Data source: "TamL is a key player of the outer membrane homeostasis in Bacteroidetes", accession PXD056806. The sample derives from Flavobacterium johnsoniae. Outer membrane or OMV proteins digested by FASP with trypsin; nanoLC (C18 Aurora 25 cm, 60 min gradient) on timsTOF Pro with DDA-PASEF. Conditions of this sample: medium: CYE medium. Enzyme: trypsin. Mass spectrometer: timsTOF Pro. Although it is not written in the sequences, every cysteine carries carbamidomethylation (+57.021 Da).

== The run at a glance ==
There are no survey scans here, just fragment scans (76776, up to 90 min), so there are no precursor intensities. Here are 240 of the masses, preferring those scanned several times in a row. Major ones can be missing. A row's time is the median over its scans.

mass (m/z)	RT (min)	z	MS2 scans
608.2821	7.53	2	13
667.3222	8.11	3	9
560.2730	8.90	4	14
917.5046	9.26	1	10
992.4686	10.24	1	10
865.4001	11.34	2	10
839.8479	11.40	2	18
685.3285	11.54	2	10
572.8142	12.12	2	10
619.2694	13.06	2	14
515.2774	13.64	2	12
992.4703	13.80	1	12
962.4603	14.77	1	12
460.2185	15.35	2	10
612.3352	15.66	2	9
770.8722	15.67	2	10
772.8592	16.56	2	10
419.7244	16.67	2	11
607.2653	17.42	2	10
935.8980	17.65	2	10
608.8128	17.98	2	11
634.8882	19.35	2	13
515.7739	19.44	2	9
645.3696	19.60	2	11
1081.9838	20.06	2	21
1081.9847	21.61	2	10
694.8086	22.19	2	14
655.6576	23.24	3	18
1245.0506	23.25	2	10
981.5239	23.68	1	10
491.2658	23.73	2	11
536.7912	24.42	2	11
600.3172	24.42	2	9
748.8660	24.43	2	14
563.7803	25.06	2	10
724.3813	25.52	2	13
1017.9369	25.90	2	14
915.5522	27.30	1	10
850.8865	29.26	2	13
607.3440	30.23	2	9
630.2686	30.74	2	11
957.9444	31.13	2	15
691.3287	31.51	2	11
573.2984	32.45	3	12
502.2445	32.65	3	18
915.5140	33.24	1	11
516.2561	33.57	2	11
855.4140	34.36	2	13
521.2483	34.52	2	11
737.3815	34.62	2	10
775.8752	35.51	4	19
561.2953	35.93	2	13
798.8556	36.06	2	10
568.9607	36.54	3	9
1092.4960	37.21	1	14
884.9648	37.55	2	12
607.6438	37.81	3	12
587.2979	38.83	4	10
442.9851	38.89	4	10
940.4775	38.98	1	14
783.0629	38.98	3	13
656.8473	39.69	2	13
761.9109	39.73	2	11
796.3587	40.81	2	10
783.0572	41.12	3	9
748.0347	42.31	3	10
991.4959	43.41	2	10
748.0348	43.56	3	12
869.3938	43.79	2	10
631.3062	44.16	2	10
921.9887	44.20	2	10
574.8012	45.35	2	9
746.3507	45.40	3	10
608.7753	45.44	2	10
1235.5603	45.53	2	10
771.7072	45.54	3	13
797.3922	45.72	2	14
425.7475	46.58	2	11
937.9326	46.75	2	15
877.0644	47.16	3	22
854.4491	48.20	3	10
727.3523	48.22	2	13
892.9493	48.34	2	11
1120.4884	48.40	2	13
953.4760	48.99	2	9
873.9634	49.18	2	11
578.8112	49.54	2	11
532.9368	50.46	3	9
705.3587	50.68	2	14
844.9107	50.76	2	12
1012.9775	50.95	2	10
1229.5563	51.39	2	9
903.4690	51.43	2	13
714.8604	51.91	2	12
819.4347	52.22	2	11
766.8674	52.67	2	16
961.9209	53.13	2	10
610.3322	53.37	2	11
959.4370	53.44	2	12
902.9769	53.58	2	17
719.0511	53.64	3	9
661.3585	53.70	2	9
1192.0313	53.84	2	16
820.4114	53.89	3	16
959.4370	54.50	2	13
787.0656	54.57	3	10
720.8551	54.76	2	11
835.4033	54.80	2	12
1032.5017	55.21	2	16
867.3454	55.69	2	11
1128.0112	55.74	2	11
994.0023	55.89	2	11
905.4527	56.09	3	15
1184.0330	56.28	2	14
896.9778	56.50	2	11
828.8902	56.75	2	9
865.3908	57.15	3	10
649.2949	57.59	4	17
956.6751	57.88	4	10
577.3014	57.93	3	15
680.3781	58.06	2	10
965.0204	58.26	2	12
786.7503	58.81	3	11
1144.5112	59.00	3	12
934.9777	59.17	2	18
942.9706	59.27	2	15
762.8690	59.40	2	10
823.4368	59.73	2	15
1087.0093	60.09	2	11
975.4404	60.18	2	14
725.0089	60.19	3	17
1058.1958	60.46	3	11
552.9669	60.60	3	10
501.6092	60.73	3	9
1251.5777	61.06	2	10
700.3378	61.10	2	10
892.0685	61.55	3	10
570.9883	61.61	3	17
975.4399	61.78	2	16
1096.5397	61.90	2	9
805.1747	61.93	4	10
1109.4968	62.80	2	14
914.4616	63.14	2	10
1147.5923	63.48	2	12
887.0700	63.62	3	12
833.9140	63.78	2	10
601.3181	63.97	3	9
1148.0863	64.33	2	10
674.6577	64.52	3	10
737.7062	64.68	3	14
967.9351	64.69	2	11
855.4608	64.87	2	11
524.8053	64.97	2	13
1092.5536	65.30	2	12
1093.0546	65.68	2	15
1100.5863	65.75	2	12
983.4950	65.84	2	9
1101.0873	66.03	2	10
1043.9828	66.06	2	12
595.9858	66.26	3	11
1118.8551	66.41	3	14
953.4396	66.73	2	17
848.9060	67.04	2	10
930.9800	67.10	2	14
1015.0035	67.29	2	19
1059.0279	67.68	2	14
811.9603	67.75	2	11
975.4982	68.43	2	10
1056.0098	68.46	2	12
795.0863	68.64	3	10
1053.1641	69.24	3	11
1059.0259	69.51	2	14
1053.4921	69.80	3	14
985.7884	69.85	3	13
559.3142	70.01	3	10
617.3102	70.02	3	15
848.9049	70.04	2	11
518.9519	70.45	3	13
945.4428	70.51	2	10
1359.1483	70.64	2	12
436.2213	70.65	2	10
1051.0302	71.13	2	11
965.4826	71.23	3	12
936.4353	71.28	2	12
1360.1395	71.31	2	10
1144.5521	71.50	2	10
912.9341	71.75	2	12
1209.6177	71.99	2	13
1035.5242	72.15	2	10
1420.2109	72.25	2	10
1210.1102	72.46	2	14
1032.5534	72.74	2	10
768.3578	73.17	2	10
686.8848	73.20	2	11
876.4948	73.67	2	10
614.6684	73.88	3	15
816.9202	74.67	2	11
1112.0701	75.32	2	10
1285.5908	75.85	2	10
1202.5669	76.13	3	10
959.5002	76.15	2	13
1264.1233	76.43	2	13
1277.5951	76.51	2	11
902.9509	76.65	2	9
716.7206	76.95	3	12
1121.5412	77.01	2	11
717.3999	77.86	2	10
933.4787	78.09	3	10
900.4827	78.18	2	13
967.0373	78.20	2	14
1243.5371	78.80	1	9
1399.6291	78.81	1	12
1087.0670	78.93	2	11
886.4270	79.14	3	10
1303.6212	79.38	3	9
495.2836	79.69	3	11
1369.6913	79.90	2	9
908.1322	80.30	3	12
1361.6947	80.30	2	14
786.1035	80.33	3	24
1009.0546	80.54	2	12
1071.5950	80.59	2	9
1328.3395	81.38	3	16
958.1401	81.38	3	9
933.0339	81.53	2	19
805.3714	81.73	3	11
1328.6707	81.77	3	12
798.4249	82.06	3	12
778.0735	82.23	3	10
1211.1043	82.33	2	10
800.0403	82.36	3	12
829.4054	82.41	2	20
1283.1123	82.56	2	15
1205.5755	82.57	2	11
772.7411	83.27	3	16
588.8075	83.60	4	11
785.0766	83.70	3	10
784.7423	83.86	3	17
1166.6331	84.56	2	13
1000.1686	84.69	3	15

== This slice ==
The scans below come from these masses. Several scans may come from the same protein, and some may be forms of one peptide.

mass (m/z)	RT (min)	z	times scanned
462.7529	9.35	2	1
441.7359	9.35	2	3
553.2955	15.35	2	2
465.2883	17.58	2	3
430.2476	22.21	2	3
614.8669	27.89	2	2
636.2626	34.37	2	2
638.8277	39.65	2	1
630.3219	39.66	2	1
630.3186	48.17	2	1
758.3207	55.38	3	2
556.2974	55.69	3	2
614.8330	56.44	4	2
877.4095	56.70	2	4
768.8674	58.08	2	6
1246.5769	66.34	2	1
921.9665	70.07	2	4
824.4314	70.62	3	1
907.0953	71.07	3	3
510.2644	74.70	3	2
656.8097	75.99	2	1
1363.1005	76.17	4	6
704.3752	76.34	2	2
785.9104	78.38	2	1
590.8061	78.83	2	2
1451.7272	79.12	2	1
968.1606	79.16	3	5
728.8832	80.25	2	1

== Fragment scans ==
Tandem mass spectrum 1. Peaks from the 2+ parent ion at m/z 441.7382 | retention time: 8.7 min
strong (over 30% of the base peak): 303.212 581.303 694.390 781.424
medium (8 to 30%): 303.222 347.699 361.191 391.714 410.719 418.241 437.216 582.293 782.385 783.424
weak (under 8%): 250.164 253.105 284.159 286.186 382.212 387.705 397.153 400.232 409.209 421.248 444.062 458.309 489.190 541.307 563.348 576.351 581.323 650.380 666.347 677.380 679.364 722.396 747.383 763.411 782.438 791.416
Top candidate: TSLYDKR, 0.99
From: SusC-like TonB-dependent receptor (Fjoh_4559, A5FB67)
Explained peaks: 284.159 is b3-H2O, 286.186 is y2-NH3, 303.212 is y2, 347.699 is y5(2+), 382.212 is y6-H2O(2+), 400.232 is y3-H2O, 418.241 is y3, 581.303 is y4, 694.390 is y5, 763.411 is y6-H2O, 781.424 is y6

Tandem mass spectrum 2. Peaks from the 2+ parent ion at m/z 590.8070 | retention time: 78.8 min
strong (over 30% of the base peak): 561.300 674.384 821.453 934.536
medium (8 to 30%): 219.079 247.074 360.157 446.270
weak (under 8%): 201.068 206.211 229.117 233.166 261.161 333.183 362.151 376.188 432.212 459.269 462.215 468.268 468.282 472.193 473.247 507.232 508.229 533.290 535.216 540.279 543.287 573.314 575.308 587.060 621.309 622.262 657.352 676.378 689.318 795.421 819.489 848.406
Top candidate: DMLFLDLTGR, 0.99
From: SusC-like TonB-dependent receptor (Fjoh_4559, A5FB67)
Explained peaks: 219.079 is a2, 229.117 is LD internal, 233.166 is LF-CO internal, 247.074 is b2, 261.161 is LF internal, 333.183 is y3, 360.157 is b3, 376.188 is FLD internal, 446.270 is y4, 507.232 is b4, 533.290 is y9(2+), 543.287 is y5-H2O, 561.300 is y5, 657.352 is y6-NH3, 674.384 is y6, 821.453 is y7, 848.406 is b7, 934.536 is y8

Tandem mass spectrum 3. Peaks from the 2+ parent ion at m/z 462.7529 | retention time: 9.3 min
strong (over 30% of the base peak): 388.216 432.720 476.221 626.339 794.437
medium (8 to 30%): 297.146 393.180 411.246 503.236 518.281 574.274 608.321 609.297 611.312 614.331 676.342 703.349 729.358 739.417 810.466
Top candidate: NAINTHVR, 0.99
From: Hypothetical lipoprotein (Fjoh_4682, A5FAT0)
Explained peaks: 411.246 is y3, 608.321 is y5-H2O, 626.339 is y5, 739.417 is y6, 810.466 is y7

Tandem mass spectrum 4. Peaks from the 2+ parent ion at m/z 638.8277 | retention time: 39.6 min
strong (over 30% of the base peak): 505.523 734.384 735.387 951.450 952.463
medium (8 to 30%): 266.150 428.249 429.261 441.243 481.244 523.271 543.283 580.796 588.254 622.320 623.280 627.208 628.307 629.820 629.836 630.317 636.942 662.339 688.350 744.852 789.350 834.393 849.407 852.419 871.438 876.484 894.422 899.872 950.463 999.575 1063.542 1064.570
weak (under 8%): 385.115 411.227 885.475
Top candidate: VNLTDPGVNGYK, 0.90
From: SusC-like TonB-dependent receptor (Fjoh_4559, A5FB67)
Explained peaks: 411.227 is b4-NH3, 428.249 is b4, 481.244 is y4, 523.271 is y10-H2O(2+), 543.283 is b5, 622.320 is b6-H2O, 629.820 is p-H2O(2+), 630.317 is p-NH3(2+), 734.384 is y7, 849.407 is y8, 950.463 is y9, 1063.542 is y10

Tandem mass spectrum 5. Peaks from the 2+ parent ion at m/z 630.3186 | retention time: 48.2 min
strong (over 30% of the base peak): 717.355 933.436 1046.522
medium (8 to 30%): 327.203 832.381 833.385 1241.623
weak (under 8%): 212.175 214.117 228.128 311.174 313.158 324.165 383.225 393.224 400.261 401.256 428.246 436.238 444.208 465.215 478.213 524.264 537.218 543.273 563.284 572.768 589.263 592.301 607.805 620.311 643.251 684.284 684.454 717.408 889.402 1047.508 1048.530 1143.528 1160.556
Relative to scan 4, this peptide measures about 17.02 Da lighter. Shared peaks include that scan's b4 and b5. Moved by the same mass: that scan's y7 to 717.355, y8 to 832.381, y9 to 933.436, y10 to 1046.522.
Top candidate: VNLTDPGVN[-17.0265]GYK, 0.70
From: SusC-like TonB-dependent receptor (Fjoh_4559, A5FB67), if the peptide is right
Explained peaks: 214.117 is b2, 327.203 is b3, 428.246 is b4, 444.208 is NLTD internal, 543.273 is b5, 563.284 is y5, 620.311 is y6, 717.355 is y7, 832.381 is y8, 933.436 is y9, 1046.522 is y10, 1143.528 is y11-NH3, 1160.556 is y11

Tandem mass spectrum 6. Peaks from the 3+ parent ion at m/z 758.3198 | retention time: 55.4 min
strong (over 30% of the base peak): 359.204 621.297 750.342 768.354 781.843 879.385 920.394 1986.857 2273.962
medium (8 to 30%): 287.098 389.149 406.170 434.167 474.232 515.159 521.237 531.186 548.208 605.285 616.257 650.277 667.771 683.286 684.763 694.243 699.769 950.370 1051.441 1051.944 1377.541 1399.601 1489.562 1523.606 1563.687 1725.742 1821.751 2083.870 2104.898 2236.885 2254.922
Top candidate: GNDFNYYKDNYEEFDPSR, 0.99
From: SusC-like TonB-dependent receptor (Fjoh_4559, A5FB67)
Explained peaks: 287.098 is b3, 359.204 is y3, 406.170 is a4, 434.167 is b4, 474.232 is y4, 521.237 is YKDN internal, 531.186 is b5-NH3, 548.208 is b5, 616.257 is b10(2+), 621.297 is y5, 694.243 is b6-NH3, 750.342 is y6, 781.843 is y12(2+), 879.385 is y7, 920.394 is y14(2+), 1051.441 is y16(2+), 1051.944 is y16(2+) iso1, 1377.541 is b11-NH3, 1399.601 is y11, 1523.606 is b12, 1725.742 is y13, 1821.751 is y14-H2O, 1986.857 is y15, 2083.870 is y16-H2O

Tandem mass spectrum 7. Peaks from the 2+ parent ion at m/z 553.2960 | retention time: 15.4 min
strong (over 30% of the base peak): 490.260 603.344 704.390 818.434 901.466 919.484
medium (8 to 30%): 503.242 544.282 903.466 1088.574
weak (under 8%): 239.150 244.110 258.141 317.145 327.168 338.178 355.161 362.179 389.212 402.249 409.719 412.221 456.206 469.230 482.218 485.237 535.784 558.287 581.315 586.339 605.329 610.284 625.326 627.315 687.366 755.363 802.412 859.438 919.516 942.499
Top candidate: SVTNTLTNQK, 0.99
From: SusC-like TonB-dependent receptor (Fjoh_4559, A5FB67)
Explained peaks: 258.141 is y2-NH3, 317.145 is TNT internal, 389.212 is y3, 409.719 is y7(2+), 485.237 is b5-H2O, 490.260 is y4, 503.242 is b5, 544.282 is p-H2O(2+), 603.344 is y5, 687.366 is y6-NH3, 704.390 is y6, 818.434 is y7, 901.466 is y8-H2O, 919.484 is y8

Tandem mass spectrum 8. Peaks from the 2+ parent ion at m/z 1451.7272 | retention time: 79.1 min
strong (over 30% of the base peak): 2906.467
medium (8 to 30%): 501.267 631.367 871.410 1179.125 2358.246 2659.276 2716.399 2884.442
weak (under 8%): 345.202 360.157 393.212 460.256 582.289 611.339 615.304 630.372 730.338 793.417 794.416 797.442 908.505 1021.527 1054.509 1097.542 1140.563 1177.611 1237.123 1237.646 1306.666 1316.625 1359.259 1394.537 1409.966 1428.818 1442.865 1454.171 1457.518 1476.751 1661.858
Top candidate: DAPFDPNIALSTGQGLQGVDIYGLPSTR, 0.90
From: SusC-like TonB-dependent receptor (Fjoh_4559, A5FB67)
Explained peaks: 460.256 is y4, 793.417 is y7, 1021.527 is y9, 1054.509 is b10, 1177.611 is y11, 1179.125 is y23(2+), 2716.399 is y26

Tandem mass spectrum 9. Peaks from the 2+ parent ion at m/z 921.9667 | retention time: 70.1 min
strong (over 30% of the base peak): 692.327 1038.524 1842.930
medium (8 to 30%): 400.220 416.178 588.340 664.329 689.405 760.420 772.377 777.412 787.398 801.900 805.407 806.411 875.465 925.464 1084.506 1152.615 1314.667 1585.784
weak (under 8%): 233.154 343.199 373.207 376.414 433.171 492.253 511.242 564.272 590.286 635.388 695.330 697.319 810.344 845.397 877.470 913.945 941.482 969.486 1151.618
Top candidate: AGITGEYIYDATNVSLR, 0.99
From: SusC-like TonB-dependent receptor (Fjoh_4559, A5FB67)
Explained peaks: 343.199 is b4, 400.220 is b5, 511.242 is b6-H2O, 588.340 is y5, 664.329 is a7, 689.405 is y6, 692.327 is b7, 760.420 is y7, 777.412 is a8, 787.398 is b8-H2O, 805.407 is b8, 875.465 is y8, 1038.524 is y9, 1151.618 is y10, 1314.667 is y11, 1842.930 is p

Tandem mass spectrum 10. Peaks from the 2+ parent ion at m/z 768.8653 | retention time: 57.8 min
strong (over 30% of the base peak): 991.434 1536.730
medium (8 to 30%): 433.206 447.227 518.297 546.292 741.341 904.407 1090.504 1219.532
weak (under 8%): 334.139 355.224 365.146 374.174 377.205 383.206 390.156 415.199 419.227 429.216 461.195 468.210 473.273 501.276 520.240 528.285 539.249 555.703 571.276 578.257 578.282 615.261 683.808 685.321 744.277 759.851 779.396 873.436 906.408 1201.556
Top candidate: LGFEVSYYNSETK, 0.99
From: SusC-like TonB-dependent receptor (Fjoh_4559, A5FB67)
Explained peaks: 334.139 is GFE internal, 365.146 is YNS internal, 377.205 is y3, 419.227 is a4, 429.216 is b4-H2O, 433.206 is GFEV internal, 447.227 is b4, 518.297 is a5, 528.285 is b5-H2O, 546.292 is b5, 578.282 is y5, 683.808 is y11(2+), 741.341 is y6, 759.851 is p-H2O(2+), 904.407 is y7, 991.434 is y8, 1090.504 is y9, 1201.556 is y10-H2O, 1219.532 is y10, 1536.730 is p

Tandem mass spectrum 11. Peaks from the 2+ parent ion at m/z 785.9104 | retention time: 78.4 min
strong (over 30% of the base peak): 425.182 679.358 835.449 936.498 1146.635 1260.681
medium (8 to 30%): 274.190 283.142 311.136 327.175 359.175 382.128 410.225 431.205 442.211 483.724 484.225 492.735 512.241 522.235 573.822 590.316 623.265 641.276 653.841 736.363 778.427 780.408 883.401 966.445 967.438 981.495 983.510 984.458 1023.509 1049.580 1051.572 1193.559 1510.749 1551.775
Top candidate: YFNPLTGVYLMPR, 0.99
From: SusC-like TonB-dependent receptor (Fjoh_4559, A5FB67)
Explained peaks: 283.142 is a2, 311.136 is b2, 425.182 is b3, 522.235 is b4, 573.822 is y10(2+), 679.358 is y5, 736.363 is b6, 778.427 is y6, 835.449 is y7, 936.498 is y8, 1049.580 is y9, 1146.635 is y10, 1260.681 is y11

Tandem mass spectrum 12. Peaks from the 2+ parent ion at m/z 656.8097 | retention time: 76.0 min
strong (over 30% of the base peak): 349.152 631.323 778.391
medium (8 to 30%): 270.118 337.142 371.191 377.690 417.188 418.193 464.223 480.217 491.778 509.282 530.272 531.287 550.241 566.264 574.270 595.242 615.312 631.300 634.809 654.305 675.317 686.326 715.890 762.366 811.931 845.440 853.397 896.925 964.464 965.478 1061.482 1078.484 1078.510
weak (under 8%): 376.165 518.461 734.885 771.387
Top candidate: YANWFTLHNF, 0.99
From: SusC-like TonB-dependent receptor (Fjoh_4559, A5FB67)
Explained peaks: 349.152 is b3, 417.188 is y3, 530.272 is y4, 574.270 is b9(2+), 631.323 is y5, 778.391 is y6, 964.464 is y7, 1061.482 is y8-NH3, 1078.510 is y8

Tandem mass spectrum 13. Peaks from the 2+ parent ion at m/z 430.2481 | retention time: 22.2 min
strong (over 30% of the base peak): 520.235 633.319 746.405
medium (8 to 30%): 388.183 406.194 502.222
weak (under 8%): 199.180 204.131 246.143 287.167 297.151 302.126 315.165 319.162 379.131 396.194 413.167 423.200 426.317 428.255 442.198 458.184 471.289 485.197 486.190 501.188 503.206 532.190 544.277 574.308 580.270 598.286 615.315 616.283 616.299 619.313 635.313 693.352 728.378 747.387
Top candidate: ILLNSDGK, 0.99
From: SusC-like TonB-dependent receptor (Fjoh_4559, A5FB67)
Explained peaks: 199.180 is a2, 204.131 is y2, 315.165 is LNS internal, 319.162 is y3, 388.183 is y4-H2O, 406.194 is y4, 502.222 is y5-H2O, 503.206 is y5-NH3, 520.235 is y5, 615.315 is y6-H2O, 616.299 is y6-NH3, 633.319 is y6, 746.405 is y7

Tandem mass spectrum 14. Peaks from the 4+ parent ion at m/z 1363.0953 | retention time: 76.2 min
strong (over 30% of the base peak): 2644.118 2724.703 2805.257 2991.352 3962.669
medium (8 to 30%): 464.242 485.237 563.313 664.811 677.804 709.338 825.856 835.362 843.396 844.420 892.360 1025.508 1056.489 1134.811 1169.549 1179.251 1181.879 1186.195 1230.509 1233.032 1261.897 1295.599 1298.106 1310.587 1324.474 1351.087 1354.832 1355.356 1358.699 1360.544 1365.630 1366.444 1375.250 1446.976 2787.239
Top candidate: no reliable match

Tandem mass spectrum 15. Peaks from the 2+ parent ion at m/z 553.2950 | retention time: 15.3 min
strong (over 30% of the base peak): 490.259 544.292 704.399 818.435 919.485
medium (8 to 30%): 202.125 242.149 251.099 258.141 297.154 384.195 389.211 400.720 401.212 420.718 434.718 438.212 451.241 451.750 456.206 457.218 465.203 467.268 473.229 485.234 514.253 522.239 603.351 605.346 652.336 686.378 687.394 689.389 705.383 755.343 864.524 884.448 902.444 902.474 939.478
Same precursor as scan 7 and at about the same time. The peaks in common include that scan's y3, y4, y5, y6, y7 and y8.
Top candidate: SVTNTLTNQK, 0.99
From: SusC-like TonB-dependent receptor (Fjoh_4559, A5FB67)
Explained peaks: 258.141 is y2-NH3, 389.211 is y3, 400.720 is y7-H2O(2+), 401.212 is y7-NH3(2+), 451.241 is y8-H2O(2+), 473.229 is y4-NH3, 485.234 is b5-H2O, 490.259 is y4, 544.292 is p-H2O(2+), 603.351 is y5, 686.378 is y6-H2O, 704.399 is y6, 818.435 is y7, 902.444 is y8-NH3, 919.485 is y8

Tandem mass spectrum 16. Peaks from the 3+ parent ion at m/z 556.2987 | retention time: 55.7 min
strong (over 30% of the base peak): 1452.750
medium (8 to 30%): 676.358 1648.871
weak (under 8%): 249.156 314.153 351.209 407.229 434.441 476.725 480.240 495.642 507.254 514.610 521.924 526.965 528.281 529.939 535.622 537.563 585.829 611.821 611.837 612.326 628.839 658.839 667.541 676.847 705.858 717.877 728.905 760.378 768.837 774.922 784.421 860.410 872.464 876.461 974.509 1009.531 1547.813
Top candidate: TLTEGRPYGVIEGFK, 0.70
From: SusC-like TonB-dependent receptor (Fjoh_4559, A5FB67), if the peptide is right
Explained peaks: 351.209 is y3, 480.240 is y4, 611.837 is y11(2+), 658.839 is b12(2+), 676.358 is y12(2+), 717.877 is y13-H2O(2+), 774.922 is y14-NH3(2+), 1009.531 is y9, 1452.750 is y13, 1547.813 is y14-H2O

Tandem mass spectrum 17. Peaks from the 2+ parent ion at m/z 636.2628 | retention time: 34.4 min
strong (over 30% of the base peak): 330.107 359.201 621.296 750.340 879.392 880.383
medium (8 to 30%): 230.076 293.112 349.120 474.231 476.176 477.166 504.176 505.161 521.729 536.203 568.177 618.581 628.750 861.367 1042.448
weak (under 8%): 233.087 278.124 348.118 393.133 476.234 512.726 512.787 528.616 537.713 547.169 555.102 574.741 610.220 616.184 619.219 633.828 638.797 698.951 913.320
Against scan 6, this peptide measures about 1001.43 Da lighter. The peaks in common include that scan's y3, y4, y5, y6 and y7.
Top candidate: DNYEEFDPSR, 0.99
From: SusC-like TonB-dependent receptor (Fjoh_4559, A5FB67)
Explained peaks: 230.076 is b2, 293.112 is YE internal, 359.201 is y3, 393.133 is b3, 474.231 is y4, 504.176 is b4-H2O, 505.161 is b4-NH3, 512.726 is y8-H2O(2+), 521.729 is y8(2+), 621.296 is y5, 750.340 is y6, 861.367 is y7-H2O, 879.392 is y7, 913.320 is b7, 1042.448 is y8

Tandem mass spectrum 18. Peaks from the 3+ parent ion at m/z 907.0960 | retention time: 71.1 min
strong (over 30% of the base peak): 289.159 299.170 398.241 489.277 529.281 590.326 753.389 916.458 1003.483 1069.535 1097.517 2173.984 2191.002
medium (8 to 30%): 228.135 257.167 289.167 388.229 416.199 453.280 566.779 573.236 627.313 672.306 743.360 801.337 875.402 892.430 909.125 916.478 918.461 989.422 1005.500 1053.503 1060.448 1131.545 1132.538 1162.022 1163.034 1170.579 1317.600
Top candidate: INAVMPDGTAVTTMDAQSYYTTVGGR, 0.99
From: SusC-like TonB-dependent receptor (Fjoh_4559, A5FB67)
Explained peaks: 228.135 is b2, 289.159 is y3, 299.170 is b3, 388.229 is y4, 398.241 is b4, 416.199 is NAVM internal, 489.277 is y5, 529.281 is b5, 590.326 is y6, 753.389 is y7, 875.402 is y16(2+), 916.458 is y8, 1003.483 is y9, 1069.535 is b11, 1131.545 is y10, 1170.579 is b12, 1317.600 is y12, 2173.984 is y21-NH3, 2191.002 is y21

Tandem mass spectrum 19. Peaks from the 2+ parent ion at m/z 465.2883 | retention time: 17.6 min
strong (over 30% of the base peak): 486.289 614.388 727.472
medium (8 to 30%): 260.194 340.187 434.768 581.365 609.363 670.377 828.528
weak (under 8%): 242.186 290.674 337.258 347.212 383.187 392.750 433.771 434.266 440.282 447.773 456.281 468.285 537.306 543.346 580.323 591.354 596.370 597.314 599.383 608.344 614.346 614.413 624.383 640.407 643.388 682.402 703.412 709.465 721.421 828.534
Top candidate: TTLKPELK, 0.99
From: SusC-like TonB-dependent receptor (Fjoh_4559, A5FB67)
Explained peaks: 242.186 is y2-H2O, 260.194 is y2, 340.187 is PEL internal, 456.281 is p-H2O(2+), 468.285 is y4-H2O, 486.289 is y4, 596.370 is y5-H2O, 614.388 is y5, 670.377 is b6, 709.465 is y6-H2O, 727.472 is y6, 828.528 is y7

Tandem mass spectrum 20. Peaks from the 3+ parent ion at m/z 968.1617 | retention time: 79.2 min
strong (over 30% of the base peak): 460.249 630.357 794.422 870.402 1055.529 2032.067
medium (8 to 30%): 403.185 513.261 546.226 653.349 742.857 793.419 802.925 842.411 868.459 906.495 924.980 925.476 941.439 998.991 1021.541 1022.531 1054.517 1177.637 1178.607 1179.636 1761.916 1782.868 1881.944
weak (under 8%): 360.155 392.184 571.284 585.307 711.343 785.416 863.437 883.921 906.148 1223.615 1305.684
Same neutral mass as scan 8, at another charge and at about the same time. Recurring here: scan 8's b10, y4, y7, y9 and y11.
Top candidate: DAPFDPNIALSTGQGLQGVDIYGLPSTR, 0.90
From: SusC-like TonB-dependent receptor (Fjoh_4559, A5FB67)
Explained peaks: 360.155 is PFD internal, 392.184 is DIY internal, 460.249 is y4, 546.226 is b5, 630.357 is y6, 653.349 is y12(2+), 793.419 is y7, 842.411 is a8, 870.402 is b8, 906.495 is y8, 924.980 is y18(2+), 925.476 is y18(2+) iso1, 941.439 is b9, 1021.541 is y9, 1054.517 is b10, 1177.637 is y11, 1305.684 is y12, 1761.916 is y17, 1782.868 is b18, 1881.944 is b19

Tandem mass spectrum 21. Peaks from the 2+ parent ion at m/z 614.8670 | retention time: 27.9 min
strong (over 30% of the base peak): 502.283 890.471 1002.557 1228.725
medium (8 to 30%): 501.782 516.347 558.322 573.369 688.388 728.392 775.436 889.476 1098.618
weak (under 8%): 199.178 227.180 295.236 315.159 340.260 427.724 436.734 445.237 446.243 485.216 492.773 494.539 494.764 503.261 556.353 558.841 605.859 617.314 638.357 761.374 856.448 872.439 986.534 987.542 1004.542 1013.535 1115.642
Relative to scan 13, the neutral mass is about 369.24 Da heavier. Shifted by that mass: scan 13's y2 to 573.369 (y5 here), y3 to 688.388 (y6 here), y4 to 775.436 (y7 here), y5 to 889.476 (y8 here), y6 to 1002.557 (y9 here).
Top candidate: ILLNSDGKIQK, 0.99
From: SusC-like TonB-dependent receptor (Fjoh_4559, A5FB67)
Explained peaks: 199.178 is a2, 227.180 is b2, 340.260 is b3, 436.734 is y8-NH3(2+), 445.237 is y8(2+), 492.773 is y9-H2O(2+), 501.782 is y9(2+), 516.347 is y4, 556.353 is y5-NH3, 558.322 is y10(2+), 573.369 is y5, 605.859 is p-H2O(2+), 638.357 is b6-H2O, 688.388 is y6, 775.436 is y7, 872.439 is y8-NH3, 889.476 is y8, 1002.557 is y9, 1098.618 is y10-NH3, 1115.642 is y10, 1228.725 is p

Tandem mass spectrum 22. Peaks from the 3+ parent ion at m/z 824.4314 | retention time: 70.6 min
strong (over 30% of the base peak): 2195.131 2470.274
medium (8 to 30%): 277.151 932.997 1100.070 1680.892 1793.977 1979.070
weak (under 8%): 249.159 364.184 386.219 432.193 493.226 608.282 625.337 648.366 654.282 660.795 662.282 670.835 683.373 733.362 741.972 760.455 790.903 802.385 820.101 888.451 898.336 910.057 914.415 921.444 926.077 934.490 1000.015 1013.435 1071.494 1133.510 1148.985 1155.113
Top candidate: YISENALSTQRYGDLIATINTK, 0.90
From: SusC-like TonB-dependent receptor (Fjoh_4559, A5FB67)
Explained peaks: 249.159 is a2, 277.151 is b2, 364.184 is b3, 493.226 is b4, 733.362 is b13-H2O(2+), 760.455 is y7, 932.997 is y17(2+), 1680.892 is y15, 1793.977 is y16, 1979.070 is y18, 2195.131 is y20

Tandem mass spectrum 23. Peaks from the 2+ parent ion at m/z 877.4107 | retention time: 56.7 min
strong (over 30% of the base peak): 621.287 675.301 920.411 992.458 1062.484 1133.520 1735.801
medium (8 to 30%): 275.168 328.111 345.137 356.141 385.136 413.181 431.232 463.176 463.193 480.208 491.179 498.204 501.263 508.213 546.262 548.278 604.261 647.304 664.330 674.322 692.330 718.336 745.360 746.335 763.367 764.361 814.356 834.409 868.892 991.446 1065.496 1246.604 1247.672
Top candidate: QTDYLAAAGADESWGAK, 0.99
From: SusC-like TonB-dependent receptor (Fjoh_4559, A5FB67)
Explained peaks: 275.168 is y3, 328.111 is b3-NH3, 345.137 is b3, 480.208 is a4, 491.179 is b4-NH3, 508.213 is b4, 548.278 is y5, 604.261 is b5-NH3, 621.287 is b5, 664.330 is a6, 674.322 is b6-H2O, 675.301 is b6-NH3, 692.330 is b6, 745.360 is b7-H2O, 746.335 is b7-NH3, 763.367 is b7, 834.409 is b8, 868.892 is p-NH3(2+), 920.411 is y9, 991.446 is y10, 1062.484 is y11, 1133.520 is y12, 1246.604 is y13

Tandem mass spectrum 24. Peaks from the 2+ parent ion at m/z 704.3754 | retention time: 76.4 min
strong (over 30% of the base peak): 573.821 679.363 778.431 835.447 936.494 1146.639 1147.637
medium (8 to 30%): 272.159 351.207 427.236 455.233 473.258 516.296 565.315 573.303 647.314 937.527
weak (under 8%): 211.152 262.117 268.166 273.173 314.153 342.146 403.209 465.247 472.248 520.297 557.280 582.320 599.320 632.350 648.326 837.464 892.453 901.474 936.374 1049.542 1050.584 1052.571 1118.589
Relative to scan 11, this peptide measures about 163.07 Da lighter. Recurring here: that scan's y5, y6, y7, y8, y10 and y10(2+). Shifted by that mass: that scan's b3 to 262.117 (b2 here), b6 to 573.303 (b5 here).
Top candidate: FNPLTGVYLMPR, 0.99
From: SusC-like TonB-dependent receptor (Fjoh_4559, A5FB67)
Explained peaks: 262.117 is b2, 272.159 is LTG internal, 342.146 is b3-NH3, 403.209 is y3, 455.233 is b4-NH3, 472.248 is b4, 516.296 is y4, 565.315 is y10-NH3(2+), 573.303 is b5, 573.821 is y10(2+), 679.363 is y5, 778.431 is y6, 835.447 is y7, 892.453 is b8, 936.494 is y8, 1146.639 is y10

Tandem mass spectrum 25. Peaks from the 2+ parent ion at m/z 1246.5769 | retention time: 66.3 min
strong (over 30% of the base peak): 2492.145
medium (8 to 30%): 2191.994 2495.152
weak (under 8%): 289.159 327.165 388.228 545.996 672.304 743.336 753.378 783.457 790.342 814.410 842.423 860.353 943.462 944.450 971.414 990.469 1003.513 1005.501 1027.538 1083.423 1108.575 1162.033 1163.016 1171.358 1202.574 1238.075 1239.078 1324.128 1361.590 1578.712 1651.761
Relative to scan 18, this peptide measures about 227.13 Da lighter. Shared peaks include scan 18's y3, y4 and y7. Moved by the same mass: that scan's b11 to 842.423 (b9 here), b12 to 943.462 (b10 here).
Top candidate: AVMPDGTAVTTMDAQSYYTTVGGR, 0.90
From: SusC-like TonB-dependent receptor (Fjoh_4559, A5FB67)
Explained peaks: 289.159 is y3, 388.228 is y4, 672.304 is b7, 743.336 is b8, 753.378 is y7, 814.410 is a9, 842.423 is b9, 943.462 is b10, 1202.574 is y11, 1238.075 is p-NH3(2+), 1361.590 is b14, 2492.145 is p

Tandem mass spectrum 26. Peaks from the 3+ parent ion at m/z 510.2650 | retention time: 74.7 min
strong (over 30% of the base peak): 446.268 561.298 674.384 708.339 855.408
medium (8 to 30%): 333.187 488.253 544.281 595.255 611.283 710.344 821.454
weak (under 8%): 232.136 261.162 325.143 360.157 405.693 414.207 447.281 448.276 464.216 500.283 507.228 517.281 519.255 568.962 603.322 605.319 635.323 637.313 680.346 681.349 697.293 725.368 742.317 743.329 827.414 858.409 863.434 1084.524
Relative to scan 2, the neutral mass is about 348.17 Da heavier. Recurring here: that scan's y3, y4, y5, y6 and y7. Moved by the same mass: scan 2's b2 to 595.255 (b5 here), b3 to 708.339 (b6 here), b4 to 855.408 (b7 here).
Top candidate: GYKDMLFLDLTGR, 0.99
From: SusC-like TonB-dependent receptor (Fjoh_4559, A5FB67)
Explained peaks: 232.136 is y2, 261.162 is LF internal, 333.187 is y3, 360.157 is DML internal, 446.268 is y4, 464.216 is b4, 488.253 is KDML internal, 507.228 is DMLF internal, 544.281 is y5-NH3, 561.298 is y5, 595.255 is b5, 674.384 is y6, 680.346 is a6, 708.339 is b6, 821.454 is y7, 827.414 is a7, 855.408 is b7

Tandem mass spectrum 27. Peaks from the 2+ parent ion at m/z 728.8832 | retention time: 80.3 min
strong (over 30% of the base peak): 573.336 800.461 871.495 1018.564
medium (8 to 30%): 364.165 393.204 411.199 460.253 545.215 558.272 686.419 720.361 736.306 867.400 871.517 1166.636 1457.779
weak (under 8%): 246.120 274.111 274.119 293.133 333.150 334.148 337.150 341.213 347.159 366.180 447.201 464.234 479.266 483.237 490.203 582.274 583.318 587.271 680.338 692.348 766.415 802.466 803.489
Top candidate: FGSFFANILIDGR, 0.99
From: SusC-like TonB-dependent receptor (Fjoh_4559, A5FB67)
Explained peaks: 274.119 is b3-H2O, 366.180 is FFA internal, 460.253 is y4, 573.336 is y5, 583.318 is y10(2+), 686.419 is y6, 720.361 is p-NH3(2+), 800.461 is y7, 867.400 is b8-NH3, 871.495 is y8, 1018.564 is y9

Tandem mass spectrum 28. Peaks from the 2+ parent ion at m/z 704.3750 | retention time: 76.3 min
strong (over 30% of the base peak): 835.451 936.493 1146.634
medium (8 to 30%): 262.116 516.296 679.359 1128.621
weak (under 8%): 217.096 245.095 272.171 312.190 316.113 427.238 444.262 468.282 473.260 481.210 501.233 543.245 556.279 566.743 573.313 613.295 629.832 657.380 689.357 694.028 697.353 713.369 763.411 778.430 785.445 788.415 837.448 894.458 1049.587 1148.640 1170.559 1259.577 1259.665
The same precursor as scan 24 and at about the same time. Shared peaks include scan 24's b2, y4, y5, y6, y7, y8 and y10.
Top candidate: FNPLTGVYLMPR, 0.99
From: SusC-like TonB-dependent receptor (Fjoh_4559, A5FB67)
Explained peaks: 245.095 is b2-NH3, 262.116 is b2, 272.171 is y2, 312.190 is PLT internal, 468.282 is PLTGV internal, 516.296 is y4, 556.279 is b5-NH3, 613.295 is b6-NH3, 679.359 is y5, 778.430 is y6, 835.451 is y7, 936.493 is y8, 1049.587 is y9, 1128.621 is y10-H2O, 1146.634 is y10

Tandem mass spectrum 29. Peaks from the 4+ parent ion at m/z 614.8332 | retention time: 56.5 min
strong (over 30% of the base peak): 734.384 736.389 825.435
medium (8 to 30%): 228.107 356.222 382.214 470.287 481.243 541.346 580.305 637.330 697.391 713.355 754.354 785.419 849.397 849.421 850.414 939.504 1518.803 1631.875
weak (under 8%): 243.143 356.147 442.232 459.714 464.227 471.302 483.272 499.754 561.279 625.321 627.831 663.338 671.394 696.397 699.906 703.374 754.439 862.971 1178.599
Against scan 4, the neutral mass is about 1179.66 Da heavier. The peaks in common include scan 4's y4, y7 and y8.
Top candidate: VKEIPEELGGKVNLTDPGVNGYK, 0.90
From: SusC-like TonB-dependent receptor (Fjoh_4559, A5FB67)
Explained peaks: 243.143 is GGK internal, 356.147 is PEE internal, 481.243 is y4, 580.305 is y5, 637.330 is y6, 696.397 is b6, 697.391 is b13(2+), 734.384 is y7, 825.435 is b7, 849.421 is y8, 1518.803 is y15, 1631.875 is y16

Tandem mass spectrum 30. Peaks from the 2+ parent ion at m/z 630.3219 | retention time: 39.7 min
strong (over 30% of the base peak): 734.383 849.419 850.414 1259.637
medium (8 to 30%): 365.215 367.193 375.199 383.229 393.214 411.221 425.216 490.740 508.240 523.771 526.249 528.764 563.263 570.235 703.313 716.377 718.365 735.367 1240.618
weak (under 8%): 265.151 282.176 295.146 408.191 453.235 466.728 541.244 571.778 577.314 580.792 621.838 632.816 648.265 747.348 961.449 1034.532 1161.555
Top candidate: VN[-17.0265]LTDPGVNGYK, 0.30
From: SusC-like TonB-dependent receptor (Fjoh_4559, A5FB67), if the peptide is right
Explained peaks: 282.176 is a3, 367.193 is y3, 383.229 is a4, 393.214 is b4-H2O, 411.221 is b4, 425.216 is y8(2+), 466.728 is y9-H2O(2+), 508.240 is b5-H2O, 523.771 is y10-NH3(2+), 526.249 is b5, 571.778 is y11-H2O(2+), 580.792 is y11(2+), 734.383 is y7, 849.419 is y8

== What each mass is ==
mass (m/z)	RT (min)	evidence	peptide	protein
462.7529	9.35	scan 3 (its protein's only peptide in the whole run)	NAINTHVR	Hypothetical lipoprotein (A5FAT0) (rests on one peptide)
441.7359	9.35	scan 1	TSLYDKR	SusC-like TonB-dependent receptor (A5FB67)
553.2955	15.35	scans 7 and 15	SVTNTLTNQK	SusC-like TonB-dependent receptor (A5FB67)
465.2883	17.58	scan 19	TTLKPELK	SusC-like TonB-dependent receptor (A5FB67)
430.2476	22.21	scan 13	ILLNSDGK	SusC-like TonB-dependent receptor (A5FB67)
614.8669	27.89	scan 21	ILLNSDGKIQK	SusC-like TonB-dependent receptor (A5FB67)
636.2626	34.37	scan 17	DNYEEFDPSR	SusC-like TonB-dependent receptor (A5FB67)
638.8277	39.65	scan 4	VNLTDPGVNGYK	SusC-like TonB-dependent receptor (A5FB67)
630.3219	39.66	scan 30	VN[-17.0265]LTDPGVNGYK (only a guess)	SusC-like TonB-dependent receptor (A5FB67), if the peptide is right
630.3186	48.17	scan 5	VNLTDPGVN[-17.0265]GYK (uncertain)	SusC-like TonB-dependent receptor (A5FB67), if the peptide is right
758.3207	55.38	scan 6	GNDFNYYKDNYEEFDPSR	SusC-like TonB-dependent receptor (A5FB67)
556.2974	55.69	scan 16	TLTEGRPYGVIEGFK (uncertain)	SusC-like TonB-dependent receptor (A5FB67), if the peptide is right
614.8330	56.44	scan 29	VKEIPEELGGKVNLTDPGVNGYK	SusC-like TonB-dependent receptor (A5FB67)
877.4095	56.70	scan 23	QTDYLAAAGADESWGAK	SusC-like TonB-dependent receptor (A5FB67)
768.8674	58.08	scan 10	LGFEVSYYNSETK	SusC-like TonB-dependent receptor (A5FB67)
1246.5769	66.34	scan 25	AVMPDGTAVTTMDAQSYYTTVGGR	SusC-like TonB-dependent receptor (A5FB67)
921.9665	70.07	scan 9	AGITGEYIYDATNVSLR	SusC-like TonB-dependent receptor (A5FB67)
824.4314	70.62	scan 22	YISENALSTQRYGDLIATINTK	SusC-like TonB-dependent receptor (A5FB67)
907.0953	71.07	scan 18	INAVMPDGTAVTTMDAQSYYTTVGGR	SusC-like TonB-dependent receptor (A5FB67)
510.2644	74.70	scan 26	GYKDMLFLDLTGR	SusC-like TonB-dependent receptor (A5FB67)
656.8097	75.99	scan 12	YANWFTLHNF	SusC-like TonB-dependent receptor (A5FB67)
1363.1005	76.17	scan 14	unassigned	-
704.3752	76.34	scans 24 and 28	FNPLTGVYLMPR	SusC-like TonB-dependent receptor (A5FB67)
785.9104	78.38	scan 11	YFNPLTGVYLMPR	SusC-like TonB-dependent receptor (A5FB67)
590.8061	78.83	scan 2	DMLFLDLTGR	SusC-like TonB-dependent receptor (A5FB67)
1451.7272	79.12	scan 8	DAPFDPNIALSTGQGLQGVDIYGLPSTR	SusC-like TonB-dependent receptor (A5FB67)
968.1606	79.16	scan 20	DAPFDPNIALSTGQGLQGVDIYGLPSTR	SusC-like TonB-dependent receptor (A5FB67)
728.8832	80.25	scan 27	FGSFFANILIDGR	SusC-like TonB-dependent receptor (A5FB67)

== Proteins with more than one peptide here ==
- Scans 1, 2, 4, 6, 7, 8, 9, 10, 11, 12, 13, 15, 17, 18, 19, 20, 21, 22, 23, 24, 25, 26, 27, 28 and 29: 22 peptides of SusC-like TonB-dependent receptor (Fjoh_4559, A5FB67). These scans cover residues 275-291, 381-411, 470-476, 492-513, 527-536, 549-558, 584-596, 677-684, 700-712, 772-794, 819-829, 852-864, 897-939 and 973-1000 of its 1010 residues. Scans 5, 16 and 30 may belong here too.